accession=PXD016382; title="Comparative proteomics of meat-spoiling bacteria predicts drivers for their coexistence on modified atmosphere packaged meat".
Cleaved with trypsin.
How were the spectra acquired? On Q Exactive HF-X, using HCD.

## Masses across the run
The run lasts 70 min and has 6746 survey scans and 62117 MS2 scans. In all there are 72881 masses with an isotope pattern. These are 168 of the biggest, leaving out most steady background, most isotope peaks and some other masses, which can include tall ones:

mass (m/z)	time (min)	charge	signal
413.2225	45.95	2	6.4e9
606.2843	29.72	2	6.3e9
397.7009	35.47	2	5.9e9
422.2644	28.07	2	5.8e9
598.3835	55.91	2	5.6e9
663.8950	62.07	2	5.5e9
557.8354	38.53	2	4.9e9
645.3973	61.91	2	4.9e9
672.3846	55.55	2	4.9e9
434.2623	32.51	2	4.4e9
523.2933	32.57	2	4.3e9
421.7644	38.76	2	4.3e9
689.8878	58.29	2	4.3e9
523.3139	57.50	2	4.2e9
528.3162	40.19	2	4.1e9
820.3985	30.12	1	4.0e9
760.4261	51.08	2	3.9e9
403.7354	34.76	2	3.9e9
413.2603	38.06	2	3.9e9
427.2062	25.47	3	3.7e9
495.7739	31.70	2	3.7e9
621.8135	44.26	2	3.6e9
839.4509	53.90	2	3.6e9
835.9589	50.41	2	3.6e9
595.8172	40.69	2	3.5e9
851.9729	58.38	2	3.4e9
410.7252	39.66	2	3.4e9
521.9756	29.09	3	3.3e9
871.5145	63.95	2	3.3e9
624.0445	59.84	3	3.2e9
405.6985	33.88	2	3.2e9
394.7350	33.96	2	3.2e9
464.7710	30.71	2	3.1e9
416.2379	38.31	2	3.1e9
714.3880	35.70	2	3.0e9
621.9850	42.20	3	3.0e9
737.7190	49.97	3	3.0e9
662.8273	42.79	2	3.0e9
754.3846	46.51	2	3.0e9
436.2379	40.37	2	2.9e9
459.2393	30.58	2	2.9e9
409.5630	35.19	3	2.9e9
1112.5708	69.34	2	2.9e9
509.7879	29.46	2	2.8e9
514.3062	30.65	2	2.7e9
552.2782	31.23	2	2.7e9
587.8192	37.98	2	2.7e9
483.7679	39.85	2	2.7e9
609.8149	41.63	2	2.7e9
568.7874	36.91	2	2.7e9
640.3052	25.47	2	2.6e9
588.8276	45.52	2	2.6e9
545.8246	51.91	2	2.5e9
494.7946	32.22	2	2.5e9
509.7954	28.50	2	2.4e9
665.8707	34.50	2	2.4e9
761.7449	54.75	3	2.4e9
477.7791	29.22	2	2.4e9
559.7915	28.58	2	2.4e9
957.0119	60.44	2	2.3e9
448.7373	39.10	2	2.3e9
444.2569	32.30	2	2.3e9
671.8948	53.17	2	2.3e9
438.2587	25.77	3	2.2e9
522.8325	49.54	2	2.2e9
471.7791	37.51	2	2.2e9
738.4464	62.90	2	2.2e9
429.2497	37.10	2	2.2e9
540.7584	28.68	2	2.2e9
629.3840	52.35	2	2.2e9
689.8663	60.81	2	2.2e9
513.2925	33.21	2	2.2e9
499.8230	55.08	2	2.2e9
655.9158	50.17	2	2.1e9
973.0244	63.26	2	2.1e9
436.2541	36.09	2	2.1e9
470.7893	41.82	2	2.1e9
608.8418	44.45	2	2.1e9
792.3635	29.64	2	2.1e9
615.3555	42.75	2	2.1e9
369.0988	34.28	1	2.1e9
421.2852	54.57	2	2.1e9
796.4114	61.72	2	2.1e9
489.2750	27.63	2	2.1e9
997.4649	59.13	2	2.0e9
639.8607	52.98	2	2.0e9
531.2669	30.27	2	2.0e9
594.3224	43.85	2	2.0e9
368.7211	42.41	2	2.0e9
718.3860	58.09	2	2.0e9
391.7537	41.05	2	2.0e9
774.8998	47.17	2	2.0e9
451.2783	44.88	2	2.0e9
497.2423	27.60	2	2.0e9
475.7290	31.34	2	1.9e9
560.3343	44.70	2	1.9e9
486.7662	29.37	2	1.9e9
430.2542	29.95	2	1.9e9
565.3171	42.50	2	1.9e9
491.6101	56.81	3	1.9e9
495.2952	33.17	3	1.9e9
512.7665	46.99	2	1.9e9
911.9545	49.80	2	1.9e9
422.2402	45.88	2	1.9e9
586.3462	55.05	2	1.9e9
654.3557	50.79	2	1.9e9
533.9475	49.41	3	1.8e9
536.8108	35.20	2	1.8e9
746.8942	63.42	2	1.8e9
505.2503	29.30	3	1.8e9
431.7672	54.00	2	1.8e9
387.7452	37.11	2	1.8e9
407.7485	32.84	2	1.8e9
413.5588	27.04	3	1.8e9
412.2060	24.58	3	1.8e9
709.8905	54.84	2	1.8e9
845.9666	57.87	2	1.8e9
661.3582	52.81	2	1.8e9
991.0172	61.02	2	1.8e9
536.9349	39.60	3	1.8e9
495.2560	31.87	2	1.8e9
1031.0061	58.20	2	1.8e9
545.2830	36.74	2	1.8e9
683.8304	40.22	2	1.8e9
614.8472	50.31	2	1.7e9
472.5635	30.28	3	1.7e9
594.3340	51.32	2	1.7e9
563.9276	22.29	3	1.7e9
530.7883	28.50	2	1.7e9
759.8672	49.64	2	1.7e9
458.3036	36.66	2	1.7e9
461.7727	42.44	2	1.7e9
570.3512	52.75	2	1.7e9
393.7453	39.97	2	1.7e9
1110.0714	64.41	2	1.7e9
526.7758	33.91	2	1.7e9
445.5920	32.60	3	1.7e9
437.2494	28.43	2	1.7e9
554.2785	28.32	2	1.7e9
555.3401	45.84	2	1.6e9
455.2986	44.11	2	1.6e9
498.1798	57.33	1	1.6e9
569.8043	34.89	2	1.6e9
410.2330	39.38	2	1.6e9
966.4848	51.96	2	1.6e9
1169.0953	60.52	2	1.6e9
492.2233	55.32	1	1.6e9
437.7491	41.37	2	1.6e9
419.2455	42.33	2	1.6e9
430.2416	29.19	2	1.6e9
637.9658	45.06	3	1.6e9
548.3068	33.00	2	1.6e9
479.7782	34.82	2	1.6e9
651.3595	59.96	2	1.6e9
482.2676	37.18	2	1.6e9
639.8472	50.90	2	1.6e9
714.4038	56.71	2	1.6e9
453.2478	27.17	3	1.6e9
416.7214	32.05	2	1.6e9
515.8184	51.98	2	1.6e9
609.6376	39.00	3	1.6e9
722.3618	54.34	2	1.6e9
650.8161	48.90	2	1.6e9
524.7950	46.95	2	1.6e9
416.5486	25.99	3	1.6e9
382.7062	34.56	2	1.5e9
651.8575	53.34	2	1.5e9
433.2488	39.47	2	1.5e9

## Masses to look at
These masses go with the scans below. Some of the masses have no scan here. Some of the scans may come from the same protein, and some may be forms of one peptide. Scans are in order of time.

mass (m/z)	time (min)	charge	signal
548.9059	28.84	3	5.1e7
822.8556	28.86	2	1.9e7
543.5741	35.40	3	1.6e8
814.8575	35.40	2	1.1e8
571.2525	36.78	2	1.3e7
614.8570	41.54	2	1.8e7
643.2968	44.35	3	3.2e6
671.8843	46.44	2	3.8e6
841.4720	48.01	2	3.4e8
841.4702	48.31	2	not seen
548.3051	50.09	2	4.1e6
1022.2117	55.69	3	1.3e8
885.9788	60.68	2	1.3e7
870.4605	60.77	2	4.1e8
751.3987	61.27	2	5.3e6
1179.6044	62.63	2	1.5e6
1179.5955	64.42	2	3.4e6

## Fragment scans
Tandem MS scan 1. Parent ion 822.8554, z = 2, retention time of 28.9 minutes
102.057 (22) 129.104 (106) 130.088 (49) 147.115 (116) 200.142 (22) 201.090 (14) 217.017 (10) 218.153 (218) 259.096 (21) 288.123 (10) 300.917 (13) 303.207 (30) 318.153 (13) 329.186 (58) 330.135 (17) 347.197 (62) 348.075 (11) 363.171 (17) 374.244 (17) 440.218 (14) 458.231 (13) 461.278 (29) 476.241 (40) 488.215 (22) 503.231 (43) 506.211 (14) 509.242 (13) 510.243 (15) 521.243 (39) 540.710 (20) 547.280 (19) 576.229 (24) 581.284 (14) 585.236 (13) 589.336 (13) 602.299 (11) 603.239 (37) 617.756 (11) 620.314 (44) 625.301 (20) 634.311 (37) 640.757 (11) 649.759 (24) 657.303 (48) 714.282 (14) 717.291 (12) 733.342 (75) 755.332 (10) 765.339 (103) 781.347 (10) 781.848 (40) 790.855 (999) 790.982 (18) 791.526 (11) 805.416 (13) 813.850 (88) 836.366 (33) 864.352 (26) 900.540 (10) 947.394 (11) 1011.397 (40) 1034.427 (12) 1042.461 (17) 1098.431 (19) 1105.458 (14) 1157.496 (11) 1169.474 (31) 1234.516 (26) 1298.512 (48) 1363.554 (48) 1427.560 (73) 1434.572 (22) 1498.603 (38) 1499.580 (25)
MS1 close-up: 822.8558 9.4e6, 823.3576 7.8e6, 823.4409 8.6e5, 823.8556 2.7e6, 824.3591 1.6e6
Peptide matches:
- DTDRDNFM(+15.99)SAEEAK (99%)
Protein: ATP-dependent Clp protease proteolytic subunit (clpP, A0A2R7ZYR3)
Interpreted peaks: 102.057 [immonium E], 129.104 [y1-H2O], 130.088 [y1-NH3], 147.115 [y1], 200.142 [y2-H2O], 201.090 [int AE], 218.153 [y2], 259.096 [int EE], 288.123 [int SAE], 329.186 [y3-H2O], 330.135 [int AEE], 347.197 [y3], 458.231 [y4-H2O], 476.241 [y4], 488.215 [b4], 540.710 [b9-H2O²⁺], 547.280 [y5], 576.229 [b10-H2O²⁺], 585.236 [b10²⁺], 603.239 [b5], 625.301 [y11-CH4SO²⁺], 634.311 [y6], 640.757 [b11-H2O²⁺], 649.759 [b11²⁺], 657.303 [y11²⁺], 714.282 [b12²⁺], 717.291 [b6], 733.342 [y13-CH4SO²⁺], 765.339 [y13²⁺], 781.347 [y7], 790.855 [parent-CH4SO²⁺], 813.850 [parent-H2O²⁺], 836.366 [a7], 864.352 [b7], 947.394 [b8-CH4SO], 1011.397 [b8], 1034.427 [b9-CH4SO], 1042.461 [y9], 1098.431 [b9], 1157.496 [y10], 1169.474 [b10], 1234.516 [b11-CH4SO], 1298.512 [b11], 1363.554 [b12-CH4SO], 1427.560 [b12], 1498.603 [b13]

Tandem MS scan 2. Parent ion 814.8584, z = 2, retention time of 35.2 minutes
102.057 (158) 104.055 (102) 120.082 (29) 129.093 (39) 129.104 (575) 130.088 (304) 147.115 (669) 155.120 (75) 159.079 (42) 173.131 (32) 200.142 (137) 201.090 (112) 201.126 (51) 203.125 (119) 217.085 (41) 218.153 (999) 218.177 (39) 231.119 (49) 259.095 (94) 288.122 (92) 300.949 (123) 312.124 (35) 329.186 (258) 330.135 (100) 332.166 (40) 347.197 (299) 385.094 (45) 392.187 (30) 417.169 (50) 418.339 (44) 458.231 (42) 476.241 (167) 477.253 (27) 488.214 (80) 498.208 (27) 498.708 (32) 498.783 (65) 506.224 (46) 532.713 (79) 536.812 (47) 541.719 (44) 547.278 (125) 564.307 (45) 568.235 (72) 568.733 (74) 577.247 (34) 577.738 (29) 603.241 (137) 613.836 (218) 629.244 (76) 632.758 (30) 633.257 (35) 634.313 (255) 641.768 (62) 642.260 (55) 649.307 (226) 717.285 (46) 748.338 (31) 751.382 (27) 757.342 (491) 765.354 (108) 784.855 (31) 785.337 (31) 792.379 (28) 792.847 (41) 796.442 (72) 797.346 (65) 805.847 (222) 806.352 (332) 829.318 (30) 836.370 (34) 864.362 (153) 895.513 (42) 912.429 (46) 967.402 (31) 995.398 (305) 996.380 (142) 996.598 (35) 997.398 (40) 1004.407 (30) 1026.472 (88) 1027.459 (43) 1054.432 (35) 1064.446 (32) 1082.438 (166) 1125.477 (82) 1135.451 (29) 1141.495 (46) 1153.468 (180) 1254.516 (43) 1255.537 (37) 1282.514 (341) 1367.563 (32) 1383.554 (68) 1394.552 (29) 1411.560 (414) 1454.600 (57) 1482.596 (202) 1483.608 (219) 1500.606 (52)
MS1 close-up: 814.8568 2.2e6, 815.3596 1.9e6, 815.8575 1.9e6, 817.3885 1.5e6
Against scan 1, the neutral mass is about 15.99 Da lighter. Shared peaks include scan 1's b6, b7, y1, y2, y3, y4, y5 and y6. Moved by the same mass, divided by the ion's charge: scan 1's b8 to 995.398, b9 to 1082.438, b10 to 1153.468, b10²⁺ to 577.247, b11 to 1282.514.
Peptide matches:
- DTDRDNFMSAEEAK (99%)
Protein: ATP-dependent Clp protease proteolytic subunit (clpP, A0A2R7ZYR3)
Interpreted peaks: 102.057 [immonium E], 104.055 [immonium M], 120.082 [immonium F], 129.104 [y1-H2O], 130.088 [y1-NH3], 147.115 [y1], 159.079 [int SA], 200.142 [y2-H2O], 201.090 [int AE], 201.126 [y2-NH3], 217.085 [b2], 218.153 [y2], 259.095 [int EE], 288.122 [int SAE], 312.124 [int AEE-H2O], 329.186 [y3-H2O], 330.135 [int AEE], 347.197 [y3], 417.169 [int SAEE], 458.231 [y4-H2O], 476.241 [y4], 488.214 [b4], 498.208 [b8²⁺], 498.708 [b8²⁺+i], 532.713 [b9-H2O²⁺], 541.719 [b9²⁺], 547.278 [y5], 568.235 [b10-H2O²⁺], 568.733 [b10-NH3²⁺], 577.247 [b10²⁺], 603.241 [b5], 632.758 [b11-H2O²⁺], 633.257 [b11-H2O²⁺+i], 634.313 [y6], 641.768 [b11²⁺], 649.307 [y11²⁺], 717.285 [b6], 748.338 [y13-H2O²⁺], 757.342 [y13²⁺], 765.354 [y7], 805.847 [parent-H2O²⁺], 806.352 [parent-NH3²⁺], 864.362 [b7], 912.429 [y8], 967.402 [a8], 995.398 [b8], 1026.472 [y9], 1054.432 [a9], 1082.438 [b9], 1125.477 [a10], 1135.451 [b10-H2O], 1141.495 [y10], 1153.468 [b10], 1254.516 [a11], 1282.514 [b11], 1411.560 [b12], 1454.600 [a13], 1482.596 [b13], 1483.608 [b13+i]

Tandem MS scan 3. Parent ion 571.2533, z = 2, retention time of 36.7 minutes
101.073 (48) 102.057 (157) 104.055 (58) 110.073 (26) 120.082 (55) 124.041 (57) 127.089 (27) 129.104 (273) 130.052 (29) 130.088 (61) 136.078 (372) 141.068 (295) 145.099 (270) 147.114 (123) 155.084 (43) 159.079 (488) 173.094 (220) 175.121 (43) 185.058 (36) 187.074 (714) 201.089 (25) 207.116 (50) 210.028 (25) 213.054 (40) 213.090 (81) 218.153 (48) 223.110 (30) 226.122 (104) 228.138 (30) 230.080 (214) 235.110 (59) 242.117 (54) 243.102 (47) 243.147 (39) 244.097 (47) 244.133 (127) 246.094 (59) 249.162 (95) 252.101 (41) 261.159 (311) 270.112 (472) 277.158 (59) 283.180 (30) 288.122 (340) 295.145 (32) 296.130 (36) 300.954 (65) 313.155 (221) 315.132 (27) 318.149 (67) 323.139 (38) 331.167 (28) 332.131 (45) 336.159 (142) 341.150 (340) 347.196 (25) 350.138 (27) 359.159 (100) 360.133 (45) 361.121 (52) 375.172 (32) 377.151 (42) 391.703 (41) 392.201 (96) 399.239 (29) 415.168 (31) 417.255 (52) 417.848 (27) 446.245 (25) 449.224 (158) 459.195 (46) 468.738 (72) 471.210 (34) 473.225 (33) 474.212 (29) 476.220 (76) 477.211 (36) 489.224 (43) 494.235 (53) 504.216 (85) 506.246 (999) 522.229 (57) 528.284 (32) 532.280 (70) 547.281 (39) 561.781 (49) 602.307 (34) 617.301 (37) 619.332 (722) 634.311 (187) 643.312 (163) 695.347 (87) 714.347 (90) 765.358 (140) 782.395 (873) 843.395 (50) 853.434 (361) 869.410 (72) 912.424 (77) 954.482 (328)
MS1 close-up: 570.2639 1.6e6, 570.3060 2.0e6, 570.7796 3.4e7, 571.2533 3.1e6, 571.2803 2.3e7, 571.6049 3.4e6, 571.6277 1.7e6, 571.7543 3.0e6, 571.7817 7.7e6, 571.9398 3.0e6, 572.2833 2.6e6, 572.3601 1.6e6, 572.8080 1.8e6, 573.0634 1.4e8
Relative to scan 2, the neutral mass is about 487.21 Da lighter. Recurring here: that scan's y1, y2, y3, y5, y6, y7 and y8. Moved by the same mass: that scan's b6 to 230.080 (b2 here), b7 to 377.151 (b3 here).
Peptide matches:
- DNFMSAEEAK (90%)
Protein: ATP-dependent Clp protease proteolytic subunit (clpP, A0A2R7ZYR3)
Interpreted peaks: 102.057 [immonium E], 104.055 [immonium M], 120.082 [immonium F], 129.104 [y1-H2O], 130.088 [y1-NH3], 147.114 [y1], 213.054 [b2-NH3], 218.153 [y2], 230.080 [b2], 347.196 [y3], 377.151 [b3], 547.281 [y5], 634.311 [y6], 765.358 [y7], 912.424 [y8]
Probable second peptide in the scan: GETAYLGGMNK, 2+, precursor 570.78. Ions: 187.074 [b2], 261.159 [y2], 288.122 [b3], 359.159 [b4], 392.201 [y3], 449.224 [y4], 506.246 [y5], 522.229 [b5], 619.332 [y6], 782.395 [y7], 853.434 [y8], 954.482 [y9]

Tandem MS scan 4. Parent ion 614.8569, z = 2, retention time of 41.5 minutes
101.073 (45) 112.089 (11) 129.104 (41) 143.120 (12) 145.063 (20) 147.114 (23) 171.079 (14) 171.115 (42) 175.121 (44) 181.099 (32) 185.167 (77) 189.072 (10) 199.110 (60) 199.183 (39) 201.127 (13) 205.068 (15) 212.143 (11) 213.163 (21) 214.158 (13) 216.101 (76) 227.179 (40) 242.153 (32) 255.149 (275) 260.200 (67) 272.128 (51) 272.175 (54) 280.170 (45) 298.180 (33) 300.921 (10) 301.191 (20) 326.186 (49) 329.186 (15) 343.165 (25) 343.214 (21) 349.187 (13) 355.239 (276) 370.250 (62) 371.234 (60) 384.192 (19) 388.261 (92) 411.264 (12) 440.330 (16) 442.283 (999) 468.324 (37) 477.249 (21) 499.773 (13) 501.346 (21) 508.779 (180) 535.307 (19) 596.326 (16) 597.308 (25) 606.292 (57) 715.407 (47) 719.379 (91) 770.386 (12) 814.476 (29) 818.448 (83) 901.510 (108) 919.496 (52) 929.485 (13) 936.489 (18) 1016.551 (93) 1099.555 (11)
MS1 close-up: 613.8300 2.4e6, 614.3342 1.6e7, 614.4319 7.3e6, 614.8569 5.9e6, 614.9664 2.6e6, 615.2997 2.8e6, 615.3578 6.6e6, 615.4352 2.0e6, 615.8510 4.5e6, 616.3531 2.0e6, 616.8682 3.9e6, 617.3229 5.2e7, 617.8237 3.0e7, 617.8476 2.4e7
Peptide matches:
- LVPTVIEQSSR (99%)
Protein: ATP-dependent Clp protease proteolytic subunit (clpP, A0A2R7ZYR3)
Interpreted peaks: 101.073 [immonium Q], 112.089 [immonium R-NH3], 175.121 [y1], 185.167 [a2], 213.163 [b2], 349.187 [y3], 411.264 [b4], 477.249 [y4], 499.773 [y9-H2O²⁺], 508.779 [y9²⁺], 606.292 [y5], 719.379 [y6], 818.448 [y7], 919.496 [y8], 1016.551 [y9]

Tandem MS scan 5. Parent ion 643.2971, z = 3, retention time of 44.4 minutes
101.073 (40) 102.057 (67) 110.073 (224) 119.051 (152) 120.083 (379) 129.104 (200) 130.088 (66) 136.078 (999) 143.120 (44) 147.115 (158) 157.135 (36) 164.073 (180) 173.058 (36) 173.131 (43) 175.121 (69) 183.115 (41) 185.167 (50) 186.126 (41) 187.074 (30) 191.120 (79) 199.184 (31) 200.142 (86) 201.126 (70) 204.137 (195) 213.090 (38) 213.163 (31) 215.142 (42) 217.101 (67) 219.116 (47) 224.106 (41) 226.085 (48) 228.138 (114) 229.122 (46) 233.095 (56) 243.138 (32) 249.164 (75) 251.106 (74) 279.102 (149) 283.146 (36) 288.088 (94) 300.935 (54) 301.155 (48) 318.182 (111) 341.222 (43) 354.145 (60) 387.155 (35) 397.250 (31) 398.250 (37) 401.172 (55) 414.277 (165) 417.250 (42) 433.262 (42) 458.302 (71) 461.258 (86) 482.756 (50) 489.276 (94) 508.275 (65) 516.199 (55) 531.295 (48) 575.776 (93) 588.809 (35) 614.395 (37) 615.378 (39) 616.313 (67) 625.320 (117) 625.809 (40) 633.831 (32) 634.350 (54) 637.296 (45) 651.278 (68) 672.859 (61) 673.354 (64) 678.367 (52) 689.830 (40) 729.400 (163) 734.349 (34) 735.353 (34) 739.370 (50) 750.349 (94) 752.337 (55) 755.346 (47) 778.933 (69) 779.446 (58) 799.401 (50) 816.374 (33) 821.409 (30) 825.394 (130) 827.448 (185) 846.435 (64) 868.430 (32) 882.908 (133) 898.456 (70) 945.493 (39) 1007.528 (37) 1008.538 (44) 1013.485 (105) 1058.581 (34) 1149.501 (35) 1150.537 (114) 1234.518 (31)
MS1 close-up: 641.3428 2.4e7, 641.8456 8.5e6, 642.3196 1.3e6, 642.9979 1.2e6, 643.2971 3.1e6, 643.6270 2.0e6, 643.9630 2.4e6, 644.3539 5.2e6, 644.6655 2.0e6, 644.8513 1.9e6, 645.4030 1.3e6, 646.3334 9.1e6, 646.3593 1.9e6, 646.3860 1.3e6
Peptide matches: no peptide assigned

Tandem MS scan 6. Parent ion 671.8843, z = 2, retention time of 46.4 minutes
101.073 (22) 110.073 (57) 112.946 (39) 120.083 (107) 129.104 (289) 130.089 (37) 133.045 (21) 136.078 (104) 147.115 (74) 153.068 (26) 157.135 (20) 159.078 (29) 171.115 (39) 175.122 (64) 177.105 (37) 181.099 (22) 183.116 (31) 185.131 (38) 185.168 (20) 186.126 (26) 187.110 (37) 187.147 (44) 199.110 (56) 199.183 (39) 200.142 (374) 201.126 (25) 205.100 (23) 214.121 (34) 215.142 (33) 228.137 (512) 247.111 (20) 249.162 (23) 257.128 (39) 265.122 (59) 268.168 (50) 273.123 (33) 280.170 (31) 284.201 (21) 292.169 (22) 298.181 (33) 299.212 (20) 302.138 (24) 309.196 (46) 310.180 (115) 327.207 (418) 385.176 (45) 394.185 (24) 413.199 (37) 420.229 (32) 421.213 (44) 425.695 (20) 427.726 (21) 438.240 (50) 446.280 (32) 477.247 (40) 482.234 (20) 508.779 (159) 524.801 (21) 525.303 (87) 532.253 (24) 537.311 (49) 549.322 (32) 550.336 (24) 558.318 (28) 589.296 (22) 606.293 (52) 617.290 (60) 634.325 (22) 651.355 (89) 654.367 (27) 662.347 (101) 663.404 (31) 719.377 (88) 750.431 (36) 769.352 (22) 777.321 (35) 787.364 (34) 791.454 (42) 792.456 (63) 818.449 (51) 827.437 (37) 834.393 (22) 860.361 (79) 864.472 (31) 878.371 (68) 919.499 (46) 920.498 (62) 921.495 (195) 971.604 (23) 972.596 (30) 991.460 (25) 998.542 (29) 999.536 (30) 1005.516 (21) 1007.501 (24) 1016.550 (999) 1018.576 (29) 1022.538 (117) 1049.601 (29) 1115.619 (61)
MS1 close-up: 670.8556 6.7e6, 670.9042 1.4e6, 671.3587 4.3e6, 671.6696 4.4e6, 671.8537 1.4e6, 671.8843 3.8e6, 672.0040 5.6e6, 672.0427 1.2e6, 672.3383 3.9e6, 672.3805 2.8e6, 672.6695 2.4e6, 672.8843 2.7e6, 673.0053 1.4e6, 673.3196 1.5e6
Against scan 4, the neutral mass is about 114.05 Da heavier. Shared peaks include scan 4's y1, y4, y5, y6, y7, y8, y9 and y9²⁺.
Peptide matches:
- NLVPTVIEQSSR (90%)
Protein: ATP-dependent Clp protease proteolytic subunit (clpP, A0A2R7ZYR3)
Interpreted peaks: 101.073 [immonium Q], 171.115 [int PT-CO], 175.122 [y1], 181.099 [int PT-H2O], 183.116 [int TV-H2O], 199.110 [int PT], 200.142 [a2], 201.126 [int TV], 228.137 [b2], 280.170 [int VPT-H2O], 298.181 [int VPT], 299.212 [a3], 309.196 [b3-H2O], 310.180 [b3-NH3], 327.207 [b3], 477.247 [y4], 508.779 [y9²⁺], 558.318 [y10²⁺], 606.293 [y5], 719.377 [y6], 818.449 [y7], 919.499 [y8], 998.542 [y9-H2O], 999.536 [y9-H2O+i], 1016.550 [y9], 1115.619 [y10]
Probable second peptide in the scan: EYKEELFNLR, 2+, precursor 670.86. Ions: 421.213 [b3], 549.322 [y4], 791.454 [y6], 920.498 [y7]

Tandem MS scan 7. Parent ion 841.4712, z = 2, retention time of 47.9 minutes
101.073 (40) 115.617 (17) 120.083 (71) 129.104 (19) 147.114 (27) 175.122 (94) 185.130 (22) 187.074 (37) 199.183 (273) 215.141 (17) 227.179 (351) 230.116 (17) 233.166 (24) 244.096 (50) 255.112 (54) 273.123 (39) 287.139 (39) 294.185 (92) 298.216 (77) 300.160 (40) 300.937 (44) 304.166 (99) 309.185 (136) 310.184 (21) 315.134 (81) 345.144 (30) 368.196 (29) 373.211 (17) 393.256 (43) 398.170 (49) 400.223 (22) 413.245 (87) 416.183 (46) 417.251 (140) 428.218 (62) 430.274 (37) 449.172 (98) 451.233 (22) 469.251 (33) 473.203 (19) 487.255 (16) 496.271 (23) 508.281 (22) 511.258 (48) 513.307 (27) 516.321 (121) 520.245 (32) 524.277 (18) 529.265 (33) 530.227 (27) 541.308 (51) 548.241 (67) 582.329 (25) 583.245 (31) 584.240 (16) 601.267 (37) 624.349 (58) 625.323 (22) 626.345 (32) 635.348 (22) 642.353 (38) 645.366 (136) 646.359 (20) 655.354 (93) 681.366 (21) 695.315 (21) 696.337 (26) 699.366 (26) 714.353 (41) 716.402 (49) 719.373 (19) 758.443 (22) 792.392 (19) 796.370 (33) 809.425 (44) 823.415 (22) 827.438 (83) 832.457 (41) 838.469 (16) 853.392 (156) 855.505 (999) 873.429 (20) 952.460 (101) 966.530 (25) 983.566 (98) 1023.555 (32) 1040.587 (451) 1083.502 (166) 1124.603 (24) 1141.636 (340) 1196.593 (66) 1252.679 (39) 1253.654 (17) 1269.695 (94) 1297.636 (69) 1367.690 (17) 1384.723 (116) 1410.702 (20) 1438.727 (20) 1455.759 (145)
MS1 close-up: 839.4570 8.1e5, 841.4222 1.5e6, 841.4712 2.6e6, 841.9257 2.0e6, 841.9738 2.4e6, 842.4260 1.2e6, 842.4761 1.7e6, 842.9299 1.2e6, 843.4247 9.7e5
Peptide matches:
- ILADQTGQPIEVIER (99%)
Protein: ATP-dependent Clp protease proteolytic subunit (clpP, A0A2R7ZYR3)
Interpreted peaks: 101.073 [immonium Q], 175.122 [y1], 185.130 [int LA], 187.074 [int AD], 199.183 [a2], 227.179 [b2], 230.116 [int QT], 244.096 [int DQ], 287.139 [y2-NH3], 298.216 [b3], 300.160 [int LAD], 304.166 [y2], 315.134 [int ADQ], 345.144 [int DQT], 400.223 [y3-NH3], 413.245 [b4], 416.183 [int ADQT], 417.251 [y3], 428.218 [int LADQ], 513.307 [a5], 516.321 [y4], 524.277 [b5-NH3], 541.308 [b5], 624.349 [b6-H2O], 625.323 [b6-NH3], 626.345 [y11-H2O²⁺], 635.348 [y11²⁺], 642.353 [b6], 645.366 [y5], 681.366 [b7-H2O], 719.373 [y13-H2O²⁺], 809.425 [b8-H2O], 827.438 [b8], 832.457 [parent-H2O²⁺], 855.505 [y7], 966.530 [y8-NH3], 983.566 [y8], 1023.555 [y9-NH3], 1040.587 [y9], 1124.603 [y10-NH3], 1141.636 [y10], 1252.679 [y11-NH3], 1269.695 [y11], 1367.690 [y12-NH3], 1384.723 [y12], 1438.727 [y13-NH3], 1455.759 [y13]

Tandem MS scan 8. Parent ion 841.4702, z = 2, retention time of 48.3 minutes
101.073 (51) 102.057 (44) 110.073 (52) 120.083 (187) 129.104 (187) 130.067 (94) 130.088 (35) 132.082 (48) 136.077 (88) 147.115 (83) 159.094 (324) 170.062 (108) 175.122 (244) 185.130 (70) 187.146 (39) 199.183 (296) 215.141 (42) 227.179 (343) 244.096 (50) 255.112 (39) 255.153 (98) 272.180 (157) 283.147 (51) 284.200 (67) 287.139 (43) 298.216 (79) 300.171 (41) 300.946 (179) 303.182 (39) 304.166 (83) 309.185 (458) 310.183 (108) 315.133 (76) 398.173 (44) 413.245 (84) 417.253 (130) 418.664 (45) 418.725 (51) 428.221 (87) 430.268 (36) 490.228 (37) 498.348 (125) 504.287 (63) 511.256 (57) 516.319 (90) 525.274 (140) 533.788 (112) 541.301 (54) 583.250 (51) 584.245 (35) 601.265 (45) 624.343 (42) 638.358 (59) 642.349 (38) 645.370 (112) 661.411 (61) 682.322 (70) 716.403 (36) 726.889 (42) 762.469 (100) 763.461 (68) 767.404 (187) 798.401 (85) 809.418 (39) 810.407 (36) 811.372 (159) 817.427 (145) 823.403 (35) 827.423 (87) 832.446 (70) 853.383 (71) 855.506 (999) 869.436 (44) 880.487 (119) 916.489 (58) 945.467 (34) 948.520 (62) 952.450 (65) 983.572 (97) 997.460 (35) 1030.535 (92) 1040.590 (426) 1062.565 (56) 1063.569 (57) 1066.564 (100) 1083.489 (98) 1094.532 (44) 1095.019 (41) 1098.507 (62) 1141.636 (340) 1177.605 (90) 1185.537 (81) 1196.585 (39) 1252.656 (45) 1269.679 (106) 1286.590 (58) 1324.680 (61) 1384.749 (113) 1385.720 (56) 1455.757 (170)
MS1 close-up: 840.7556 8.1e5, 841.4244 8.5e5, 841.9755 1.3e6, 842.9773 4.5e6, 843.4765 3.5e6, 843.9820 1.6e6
Same precursor as scan 7 and at about the same time. The peaks in common include that scan's y4, y5, y7, y8, y9, y10, y11 and y13.
Peptide matches:
- ILADQTGQPIEVIER (99%)
Protein: ATP-dependent Clp protease proteolytic subunit (clpP, A0A2R7ZYR3)
Interpreted peaks: 101.073 [immonium Q], 102.057 [immonium E], 175.122 [y1], 199.183 [a2], 227.179 [b2], 287.139 [y2-NH3], 298.216 [b3], 304.166 [y2], 315.133 [int ADQ], 413.245 [b4], 417.253 [y3], 428.221 [int LADQ], 516.319 [y4], 541.301 [b5], 624.343 [b6-H2O], 642.349 [b6], 645.370 [y5], 809.418 [b8-H2O], 810.407 [b8-NH3], 827.423 [b8], 855.506 [y7], 983.572 [y8], 1040.590 [y9], 1141.636 [y10], 1252.656 [y11-NH3], 1269.679 [y11], 1455.757 [y13]

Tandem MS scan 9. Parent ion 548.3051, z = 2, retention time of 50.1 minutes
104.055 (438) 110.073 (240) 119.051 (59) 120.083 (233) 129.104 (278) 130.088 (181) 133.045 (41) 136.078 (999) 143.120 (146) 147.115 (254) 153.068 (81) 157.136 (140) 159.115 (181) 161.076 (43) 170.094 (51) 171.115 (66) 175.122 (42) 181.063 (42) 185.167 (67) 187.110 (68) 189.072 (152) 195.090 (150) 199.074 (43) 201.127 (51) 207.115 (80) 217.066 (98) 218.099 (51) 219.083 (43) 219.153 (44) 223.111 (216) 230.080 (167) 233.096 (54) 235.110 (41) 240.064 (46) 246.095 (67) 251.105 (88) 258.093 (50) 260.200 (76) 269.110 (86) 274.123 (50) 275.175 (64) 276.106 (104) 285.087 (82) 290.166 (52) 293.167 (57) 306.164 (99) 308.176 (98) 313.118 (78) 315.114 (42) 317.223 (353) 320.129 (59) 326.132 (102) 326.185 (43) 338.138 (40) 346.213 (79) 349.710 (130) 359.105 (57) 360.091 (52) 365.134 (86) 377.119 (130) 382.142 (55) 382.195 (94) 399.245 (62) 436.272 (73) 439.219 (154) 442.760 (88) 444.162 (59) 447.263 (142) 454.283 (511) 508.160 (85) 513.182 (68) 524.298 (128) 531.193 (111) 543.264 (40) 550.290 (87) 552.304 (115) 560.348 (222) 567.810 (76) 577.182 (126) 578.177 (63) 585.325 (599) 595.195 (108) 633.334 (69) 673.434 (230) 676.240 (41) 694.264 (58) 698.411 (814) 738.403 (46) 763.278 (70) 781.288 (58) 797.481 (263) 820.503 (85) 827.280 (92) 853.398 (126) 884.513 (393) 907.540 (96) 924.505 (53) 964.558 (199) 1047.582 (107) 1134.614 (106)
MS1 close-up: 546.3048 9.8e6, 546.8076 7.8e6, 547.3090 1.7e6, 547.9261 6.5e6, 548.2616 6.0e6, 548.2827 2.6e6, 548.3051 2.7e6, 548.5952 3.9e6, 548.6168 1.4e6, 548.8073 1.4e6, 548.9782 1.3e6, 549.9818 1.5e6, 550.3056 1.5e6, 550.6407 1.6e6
Peptide matches:
- MGSFLLTAGAK (99%)
Protein: ATP-dependent Clp protease proteolytic subunit (clpP, A0A2R7ZYR3)
Interpreted peaks: 104.055 [immonium M], 120.083 [immonium F], 129.104 [y1-H2O], 130.088 [y1-NH3], 147.115 [y1], 161.076 [a2], 189.072 [b2], 201.127 [y2-NH3], 258.093 [b3-H2O], 275.175 [y3], 276.106 [b3], 346.213 [y4], 447.263 [y5], 560.348 [y6], 673.434 [y7], 820.503 [y8], 907.540 [y9], 964.558 [y10]

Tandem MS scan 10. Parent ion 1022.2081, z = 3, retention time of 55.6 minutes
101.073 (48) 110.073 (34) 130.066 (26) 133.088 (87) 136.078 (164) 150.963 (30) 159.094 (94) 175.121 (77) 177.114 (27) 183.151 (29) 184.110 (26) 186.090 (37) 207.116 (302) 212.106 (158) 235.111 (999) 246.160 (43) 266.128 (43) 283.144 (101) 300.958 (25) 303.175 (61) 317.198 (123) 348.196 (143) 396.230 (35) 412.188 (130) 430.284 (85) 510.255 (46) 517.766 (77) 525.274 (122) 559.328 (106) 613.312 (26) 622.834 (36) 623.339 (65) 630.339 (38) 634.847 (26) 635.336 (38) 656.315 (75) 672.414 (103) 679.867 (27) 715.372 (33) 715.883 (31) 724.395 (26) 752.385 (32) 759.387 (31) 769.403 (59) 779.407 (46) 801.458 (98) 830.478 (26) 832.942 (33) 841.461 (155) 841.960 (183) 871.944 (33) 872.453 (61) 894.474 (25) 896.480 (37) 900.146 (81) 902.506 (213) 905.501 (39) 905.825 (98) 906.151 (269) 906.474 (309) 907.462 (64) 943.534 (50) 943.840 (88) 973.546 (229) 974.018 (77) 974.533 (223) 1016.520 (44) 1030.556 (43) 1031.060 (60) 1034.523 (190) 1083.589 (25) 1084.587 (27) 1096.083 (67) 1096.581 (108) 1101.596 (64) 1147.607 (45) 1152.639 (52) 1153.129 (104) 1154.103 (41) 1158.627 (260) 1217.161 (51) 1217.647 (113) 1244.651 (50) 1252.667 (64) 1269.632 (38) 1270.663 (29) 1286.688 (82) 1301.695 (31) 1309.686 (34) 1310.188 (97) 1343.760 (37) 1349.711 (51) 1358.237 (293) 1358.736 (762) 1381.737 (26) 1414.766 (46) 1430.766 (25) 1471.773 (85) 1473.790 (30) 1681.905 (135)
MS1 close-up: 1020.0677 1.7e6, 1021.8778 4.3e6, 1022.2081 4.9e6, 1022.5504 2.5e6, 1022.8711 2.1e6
Peptide matches:
- YALPNAEIMIHQPLGGAQGQATEIEIAAR picked at isotope +2 (99%)
Protein: ATP-dependent Clp protease proteolytic subunit (clpP, A0A2R7ZYR3)
Interpreted peaks: 101.073 [immonium Q], 110.073 [immonium H], 136.078 [immonium Y], 175.121 [y1], 184.110 [int PN-CO], 186.090 [int NA], 207.116 [a2], 212.106 [int PN], 235.111 [b2], 246.160 [y2], 266.128 [int HQ], 283.144 [int PNA], 317.198 [y3], 348.196 [b3], 396.230 [int ALPN], 412.188 [int PNAE], 430.284 [y4], 510.255 [int MIHQ], 525.274 [int PNAEI], 559.328 [y5], 613.312 [b6-NH3], 630.339 [b6], 634.847 [y12-H2O²⁺], 635.336 [y12-NH3²⁺], 656.315 [int PNAEIM], 672.414 [y6], 801.458 [y7], 832.942 [y17-NH3²⁺], 841.461 [y17²⁺], 841.960 [y17²⁺+i], 896.480 [y18-H2O²⁺], 902.506 [y8], 973.546 [y9], 974.018 [y19²⁺], 1030.556 [y20²⁺], 1031.060 [y20²⁺+i], 1083.589 [y10-H2O], 1084.587 [y10-NH3], 1096.083 [y21²⁺], 1096.581 [y21²⁺+i], 1101.596 [y10], 1158.627 [y11], 1252.667 [y24²⁺], 1286.688 [y12], 1309.686 [y25²⁺], 1310.188 [y25²⁺+i], 1349.711 [y26-NH3²⁺], 1414.766 [y27²⁺], 1471.773 [y15], 1681.905 [y17]

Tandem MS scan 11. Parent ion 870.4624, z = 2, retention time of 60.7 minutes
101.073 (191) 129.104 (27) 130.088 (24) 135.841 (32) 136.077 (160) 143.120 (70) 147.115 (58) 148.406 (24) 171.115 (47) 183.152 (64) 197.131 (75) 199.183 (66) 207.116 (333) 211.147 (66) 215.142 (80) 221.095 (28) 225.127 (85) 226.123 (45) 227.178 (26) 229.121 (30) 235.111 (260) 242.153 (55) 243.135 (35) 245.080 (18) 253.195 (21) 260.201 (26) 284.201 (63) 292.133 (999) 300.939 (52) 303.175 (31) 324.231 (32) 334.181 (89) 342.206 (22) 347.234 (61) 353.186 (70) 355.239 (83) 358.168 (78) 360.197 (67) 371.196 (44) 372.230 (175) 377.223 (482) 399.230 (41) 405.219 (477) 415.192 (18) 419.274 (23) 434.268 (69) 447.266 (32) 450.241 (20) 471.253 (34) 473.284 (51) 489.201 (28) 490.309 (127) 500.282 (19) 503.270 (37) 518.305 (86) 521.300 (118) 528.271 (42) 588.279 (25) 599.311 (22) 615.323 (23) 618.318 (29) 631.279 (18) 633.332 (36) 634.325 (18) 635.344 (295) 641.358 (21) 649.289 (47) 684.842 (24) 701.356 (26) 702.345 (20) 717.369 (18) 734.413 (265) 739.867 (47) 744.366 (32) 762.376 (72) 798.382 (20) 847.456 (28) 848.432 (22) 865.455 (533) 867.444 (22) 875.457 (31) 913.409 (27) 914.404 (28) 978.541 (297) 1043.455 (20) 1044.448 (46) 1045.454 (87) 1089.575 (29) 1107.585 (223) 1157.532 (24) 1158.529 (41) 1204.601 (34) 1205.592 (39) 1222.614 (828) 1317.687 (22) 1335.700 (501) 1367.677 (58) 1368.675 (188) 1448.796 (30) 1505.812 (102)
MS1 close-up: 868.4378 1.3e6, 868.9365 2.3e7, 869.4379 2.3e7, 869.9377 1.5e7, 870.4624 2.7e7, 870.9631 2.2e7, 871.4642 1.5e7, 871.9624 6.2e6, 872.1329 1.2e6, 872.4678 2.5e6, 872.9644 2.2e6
Peptide matches:
- AYGLIDEIMVNSSSLK (99%)
Protein: ATP-dependent Clp protease proteolytic subunit (clpP, A0A2R7ZYR3)
Interpreted peaks: 129.104 [y1-H2O], 130.088 [y1-NH3], 136.077 [immonium Y], 143.120 [int GL-CO], 147.115 [y1], 171.115 [int GL], 199.183 [int LI-CO], 207.116 [a2], 221.095 [int YG], 227.178 [int LI], 229.121 [int ID], 235.111 [b2], 245.080 [int DE], 260.201 [y2], 284.201 [int GLI], 292.133 [b3], 334.181 [int YGL], 342.206 [int LID], 347.234 [y3], 358.168 [int IDE], 377.223 [a4], 399.230 [int GLID], 405.219 [b4], 434.268 [y4], 447.266 [int YGLI], 471.253 [int LIDE], 490.309 [a5], 518.305 [b5], 521.300 [y5], 615.323 [b6-H2O], 618.318 [y6-NH3], 633.332 [b6], 635.344 [y6], 734.413 [y7], 744.366 [b7-H2O], 762.376 [b7], 848.432 [y8-NH3], 865.455 [y8], 875.457 [b8], 978.541 [y9], 1089.575 [y10-H2O], 1107.585 [y10], 1204.601 [y11-H2O], 1205.592 [y11-NH3], 1222.614 [y11], 1317.687 [y12-H2O], 1335.700 [y12], 1448.796 [y13], 1505.812 [y14]
Probable second peptide in the scan: ELQPLIMDYMMPQK, 2+, precursor 868.94. Ions: 243.135 [b2], 371.196 [b3], 372.230 [y3], 503.270 [y4], 1043.455 [y8]

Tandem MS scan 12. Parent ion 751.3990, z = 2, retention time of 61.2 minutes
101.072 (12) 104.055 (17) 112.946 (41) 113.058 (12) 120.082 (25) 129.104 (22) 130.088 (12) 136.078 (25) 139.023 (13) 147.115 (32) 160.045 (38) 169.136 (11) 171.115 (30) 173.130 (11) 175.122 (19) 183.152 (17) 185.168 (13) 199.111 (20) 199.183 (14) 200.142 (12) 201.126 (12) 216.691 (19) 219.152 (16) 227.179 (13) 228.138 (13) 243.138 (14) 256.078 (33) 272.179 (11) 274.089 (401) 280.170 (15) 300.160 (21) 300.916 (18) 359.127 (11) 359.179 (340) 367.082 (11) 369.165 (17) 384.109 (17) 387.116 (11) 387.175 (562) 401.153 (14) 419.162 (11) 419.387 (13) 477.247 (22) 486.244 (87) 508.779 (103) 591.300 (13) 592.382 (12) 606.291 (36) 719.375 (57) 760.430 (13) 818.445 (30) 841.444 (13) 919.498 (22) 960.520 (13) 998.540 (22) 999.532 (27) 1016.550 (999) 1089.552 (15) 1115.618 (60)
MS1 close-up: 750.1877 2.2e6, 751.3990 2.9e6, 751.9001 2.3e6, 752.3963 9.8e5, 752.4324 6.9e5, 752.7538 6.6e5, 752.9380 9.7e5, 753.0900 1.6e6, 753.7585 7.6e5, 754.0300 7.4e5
Compared with scan 6, the neutral mass is about 159.03 Da heavier. Shared peaks include that scan's y4, y5, y6, y7, y8, y9, y9²⁺ and y10. Shifted by that mass: scan 6's b2 to 387.175 (b3 here), b3 to 486.244 (b4 here).
Peptide matches:
- (+27.99)-MNLVPTVIEQSSR (85%)
Protein: ATP-dependent Clp protease proteolytic subunit (clpP, A0A2R7ZYR3)
Interpreted peaks: 101.072 [immonium Q], 104.055 [immonium M], 160.045 [b1], 171.115 [int PT-CO], 173.130 [int TV-CO], 175.122 [y1], 199.111 [int PT], 200.142 [int NL-CO], 201.126 [int TV], 228.138 [int NL], 243.138 [int IE], 256.078 [b2-H2O], 274.089 [b2], 359.179 [a3], 369.165 [b3-H2O], 387.175 [b3], 477.247 [y4], 486.244 [b4], 508.779 [y9²⁺], 606.291 [y5], 719.375 [y6], 818.445 [y7], 919.498 [y8], 998.540 [y9-H2O], 999.532 [y9-NH3], 1016.550 [y9], 1115.618 [y10]

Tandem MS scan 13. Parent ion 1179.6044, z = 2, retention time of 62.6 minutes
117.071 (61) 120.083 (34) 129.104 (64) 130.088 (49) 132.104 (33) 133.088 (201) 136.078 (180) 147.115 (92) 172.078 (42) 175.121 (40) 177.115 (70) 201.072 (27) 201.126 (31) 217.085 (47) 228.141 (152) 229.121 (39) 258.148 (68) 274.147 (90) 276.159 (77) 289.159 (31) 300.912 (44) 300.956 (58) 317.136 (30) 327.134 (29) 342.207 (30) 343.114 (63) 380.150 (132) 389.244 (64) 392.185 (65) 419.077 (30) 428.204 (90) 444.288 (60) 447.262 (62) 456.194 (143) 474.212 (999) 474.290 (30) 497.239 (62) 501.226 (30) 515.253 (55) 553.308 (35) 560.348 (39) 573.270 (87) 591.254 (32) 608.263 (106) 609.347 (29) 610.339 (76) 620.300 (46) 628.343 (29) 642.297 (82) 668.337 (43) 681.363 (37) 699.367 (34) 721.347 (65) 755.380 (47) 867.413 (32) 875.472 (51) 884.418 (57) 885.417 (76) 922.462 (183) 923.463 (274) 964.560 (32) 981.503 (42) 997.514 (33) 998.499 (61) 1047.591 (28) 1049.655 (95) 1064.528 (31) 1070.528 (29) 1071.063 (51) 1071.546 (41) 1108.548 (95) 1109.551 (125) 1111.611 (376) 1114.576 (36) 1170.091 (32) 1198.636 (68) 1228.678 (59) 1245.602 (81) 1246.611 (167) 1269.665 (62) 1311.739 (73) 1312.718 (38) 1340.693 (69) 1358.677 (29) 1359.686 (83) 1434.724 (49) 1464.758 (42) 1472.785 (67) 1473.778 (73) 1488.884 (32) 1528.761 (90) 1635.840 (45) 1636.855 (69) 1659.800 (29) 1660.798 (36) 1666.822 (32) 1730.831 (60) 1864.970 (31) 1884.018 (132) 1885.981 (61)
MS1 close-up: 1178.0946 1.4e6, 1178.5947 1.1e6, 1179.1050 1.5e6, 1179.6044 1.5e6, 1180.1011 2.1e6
Compared with scan 9, the neutral mass is about 1262.60 Da heavier. The peaks in common include scan 9's y1, y5, y6 and y10.
Peptide matches:
- ADVQTIAMGMAASM(+15.99)GSFLLTAGAK (90%)
Protein: ATP-dependent Clp protease proteolytic subunit (clpP, A0A2R7ZYR3)
Interpreted peaks: 120.083 [immonium F], 129.104 [y1-H2O], 130.088 [y1-NH3], 147.115 [y1], 201.126 [y2-NH3], 258.148 [a3], 447.262 [y5], 497.239 [b5-H2O], 515.253 [b5], 560.348 [y6], 628.343 [b6], 681.363 [b7-H2O], 699.367 [b7], 922.462 [y19²⁺], 964.560 [y10], 1047.591 [y11-CH4SO], 1111.611 [y11], 1198.636 [y12], 1269.665 [y13], 1340.693 [y14], 1528.761 [y16], 1659.800 [y17], 1660.798 [y17+i], 1730.831 [y18]
Probable second peptide in the scan: TDYLDLYLIHWPSEGYLEK, 2+, precursor 1178.10. Ions: 217.085 [b2], 276.159 [y2], 380.150 [b3], 389.244 [y3], 608.263 [b5], 721.347 [b6], 884.418 [b7], 1108.548 [y9], 1245.602 [y10]

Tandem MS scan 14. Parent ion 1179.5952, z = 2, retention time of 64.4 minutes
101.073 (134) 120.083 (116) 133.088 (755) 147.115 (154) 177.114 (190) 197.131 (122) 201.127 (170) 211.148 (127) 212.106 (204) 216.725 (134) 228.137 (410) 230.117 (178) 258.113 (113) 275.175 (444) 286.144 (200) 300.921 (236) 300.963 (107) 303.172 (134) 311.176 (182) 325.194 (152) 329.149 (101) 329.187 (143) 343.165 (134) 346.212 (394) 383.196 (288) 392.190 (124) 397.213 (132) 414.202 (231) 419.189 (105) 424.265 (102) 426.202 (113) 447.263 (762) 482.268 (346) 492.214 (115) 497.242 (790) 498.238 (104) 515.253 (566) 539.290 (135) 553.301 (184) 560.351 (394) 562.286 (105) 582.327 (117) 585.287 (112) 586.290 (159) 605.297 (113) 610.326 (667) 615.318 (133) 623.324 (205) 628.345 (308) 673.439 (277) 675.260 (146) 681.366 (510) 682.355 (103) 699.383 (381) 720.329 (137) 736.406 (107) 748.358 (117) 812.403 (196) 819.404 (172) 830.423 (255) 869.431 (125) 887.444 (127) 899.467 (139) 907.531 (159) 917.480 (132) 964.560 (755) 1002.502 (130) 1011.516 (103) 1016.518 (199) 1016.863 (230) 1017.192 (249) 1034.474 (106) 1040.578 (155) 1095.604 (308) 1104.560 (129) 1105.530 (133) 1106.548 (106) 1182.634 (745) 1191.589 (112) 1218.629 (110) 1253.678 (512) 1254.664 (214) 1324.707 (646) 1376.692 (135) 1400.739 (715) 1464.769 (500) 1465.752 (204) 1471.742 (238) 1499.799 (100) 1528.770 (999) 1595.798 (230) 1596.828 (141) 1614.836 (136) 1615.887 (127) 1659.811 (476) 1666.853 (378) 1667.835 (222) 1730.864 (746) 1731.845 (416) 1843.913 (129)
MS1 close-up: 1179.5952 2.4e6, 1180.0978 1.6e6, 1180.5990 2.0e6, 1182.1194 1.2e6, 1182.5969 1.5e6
The same precursor as scan 13, but 2 min later. A modification may sit on another residue here, which would move the fragments between the two sites. Recurring here: that scan's b7, y1, y5, y6, y10, y16, y17 and y18.
Peptide matches:
- ADVQTIAMGM(+15.99)AASMGSFLLTAGAK (99%)
Protein: ATP-dependent Clp protease proteolytic subunit (clpP, A0A2R7ZYR3)
Interpreted peaks: 101.073 [immonium Q], 120.083 [immonium F], 147.115 [y1], 201.127 [y2-NH3], 212.106 [int QT-H2O], 228.137 [int VQ], 230.117 [int QT], 275.175 [y3], 286.144 [b3], 329.187 [y4-NH3], 343.165 [int DVQ], 346.212 [y4], 414.202 [b4], 447.263 [y5], 497.242 [b5-H2O], 515.253 [b5], 560.351 [y6], 610.326 [b6-H2O], 628.345 [b6], 673.439 [y7], 681.366 [b7-H2O], 682.355 [b7-NH3], 699.383 [b7], 812.403 [b8-H2O], 830.423 [b8], 869.431 [b9-H2O], 887.444 [b9], 907.531 [y9], 964.560 [y10], 1034.474 [b10], 1095.604 [y11], 1105.530 [b11], 1182.634 [y12], 1253.678 [y13], 1324.707 [y14], 1464.769 [y16-CH4SO], 1471.742 [y15], 1528.770 [y16], 1659.811 [y17], 1666.853 [y18-CH4SO], 1730.864 [y18], 1843.913 [y19]

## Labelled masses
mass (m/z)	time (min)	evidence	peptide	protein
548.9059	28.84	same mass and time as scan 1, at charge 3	DTDRDNFM(+15.99)SAEEAK	clpP
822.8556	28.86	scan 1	DTDRDNFM(+15.99)SAEEAK	clpP
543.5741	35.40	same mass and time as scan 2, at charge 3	DTDRDNFMSAEEAK	clpP
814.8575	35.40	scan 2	DTDRDNFMSAEEAK	clpP
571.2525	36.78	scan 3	DNFMSAEEAK	clpP
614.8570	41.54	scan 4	LVPTVIEQSSR	clpP
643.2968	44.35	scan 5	not assigned	-
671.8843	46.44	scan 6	NLVPTVIEQSSR	clpP
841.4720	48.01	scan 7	ILADQTGQPIEVIER	clpP
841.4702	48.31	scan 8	ILADQTGQPIEVIER	clpP
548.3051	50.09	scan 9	MGSFLLTAGAK	clpP
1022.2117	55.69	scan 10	YALPNAEIMIHQPLGGAQGQATEIEIAAR picked at isotope +2	clpP
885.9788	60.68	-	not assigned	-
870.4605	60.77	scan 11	AYGLIDEIMVNSSSLK	clpP
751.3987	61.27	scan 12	(+27.99)-MNLVPTVIEQSSR	clpP
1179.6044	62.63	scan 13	ADVQTIAMGMAASM(+15.99)GSFLLTAGAK	clpP
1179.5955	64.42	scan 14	ADVQTIAMGM(+15.99)AASMGSFLLTAGAK	clpP

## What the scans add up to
- Scans 1, 2, 3, 4, 6, 7, 8, 9, 10, 11, 12, 13 and 14: 10 peptides of ATP-dependent Clp protease proteolytic subunit (clpP, A0A2R7ZYR3). These scans cover residues 1-13, 86-109, 113-141 and 153-197 of its 197 residues.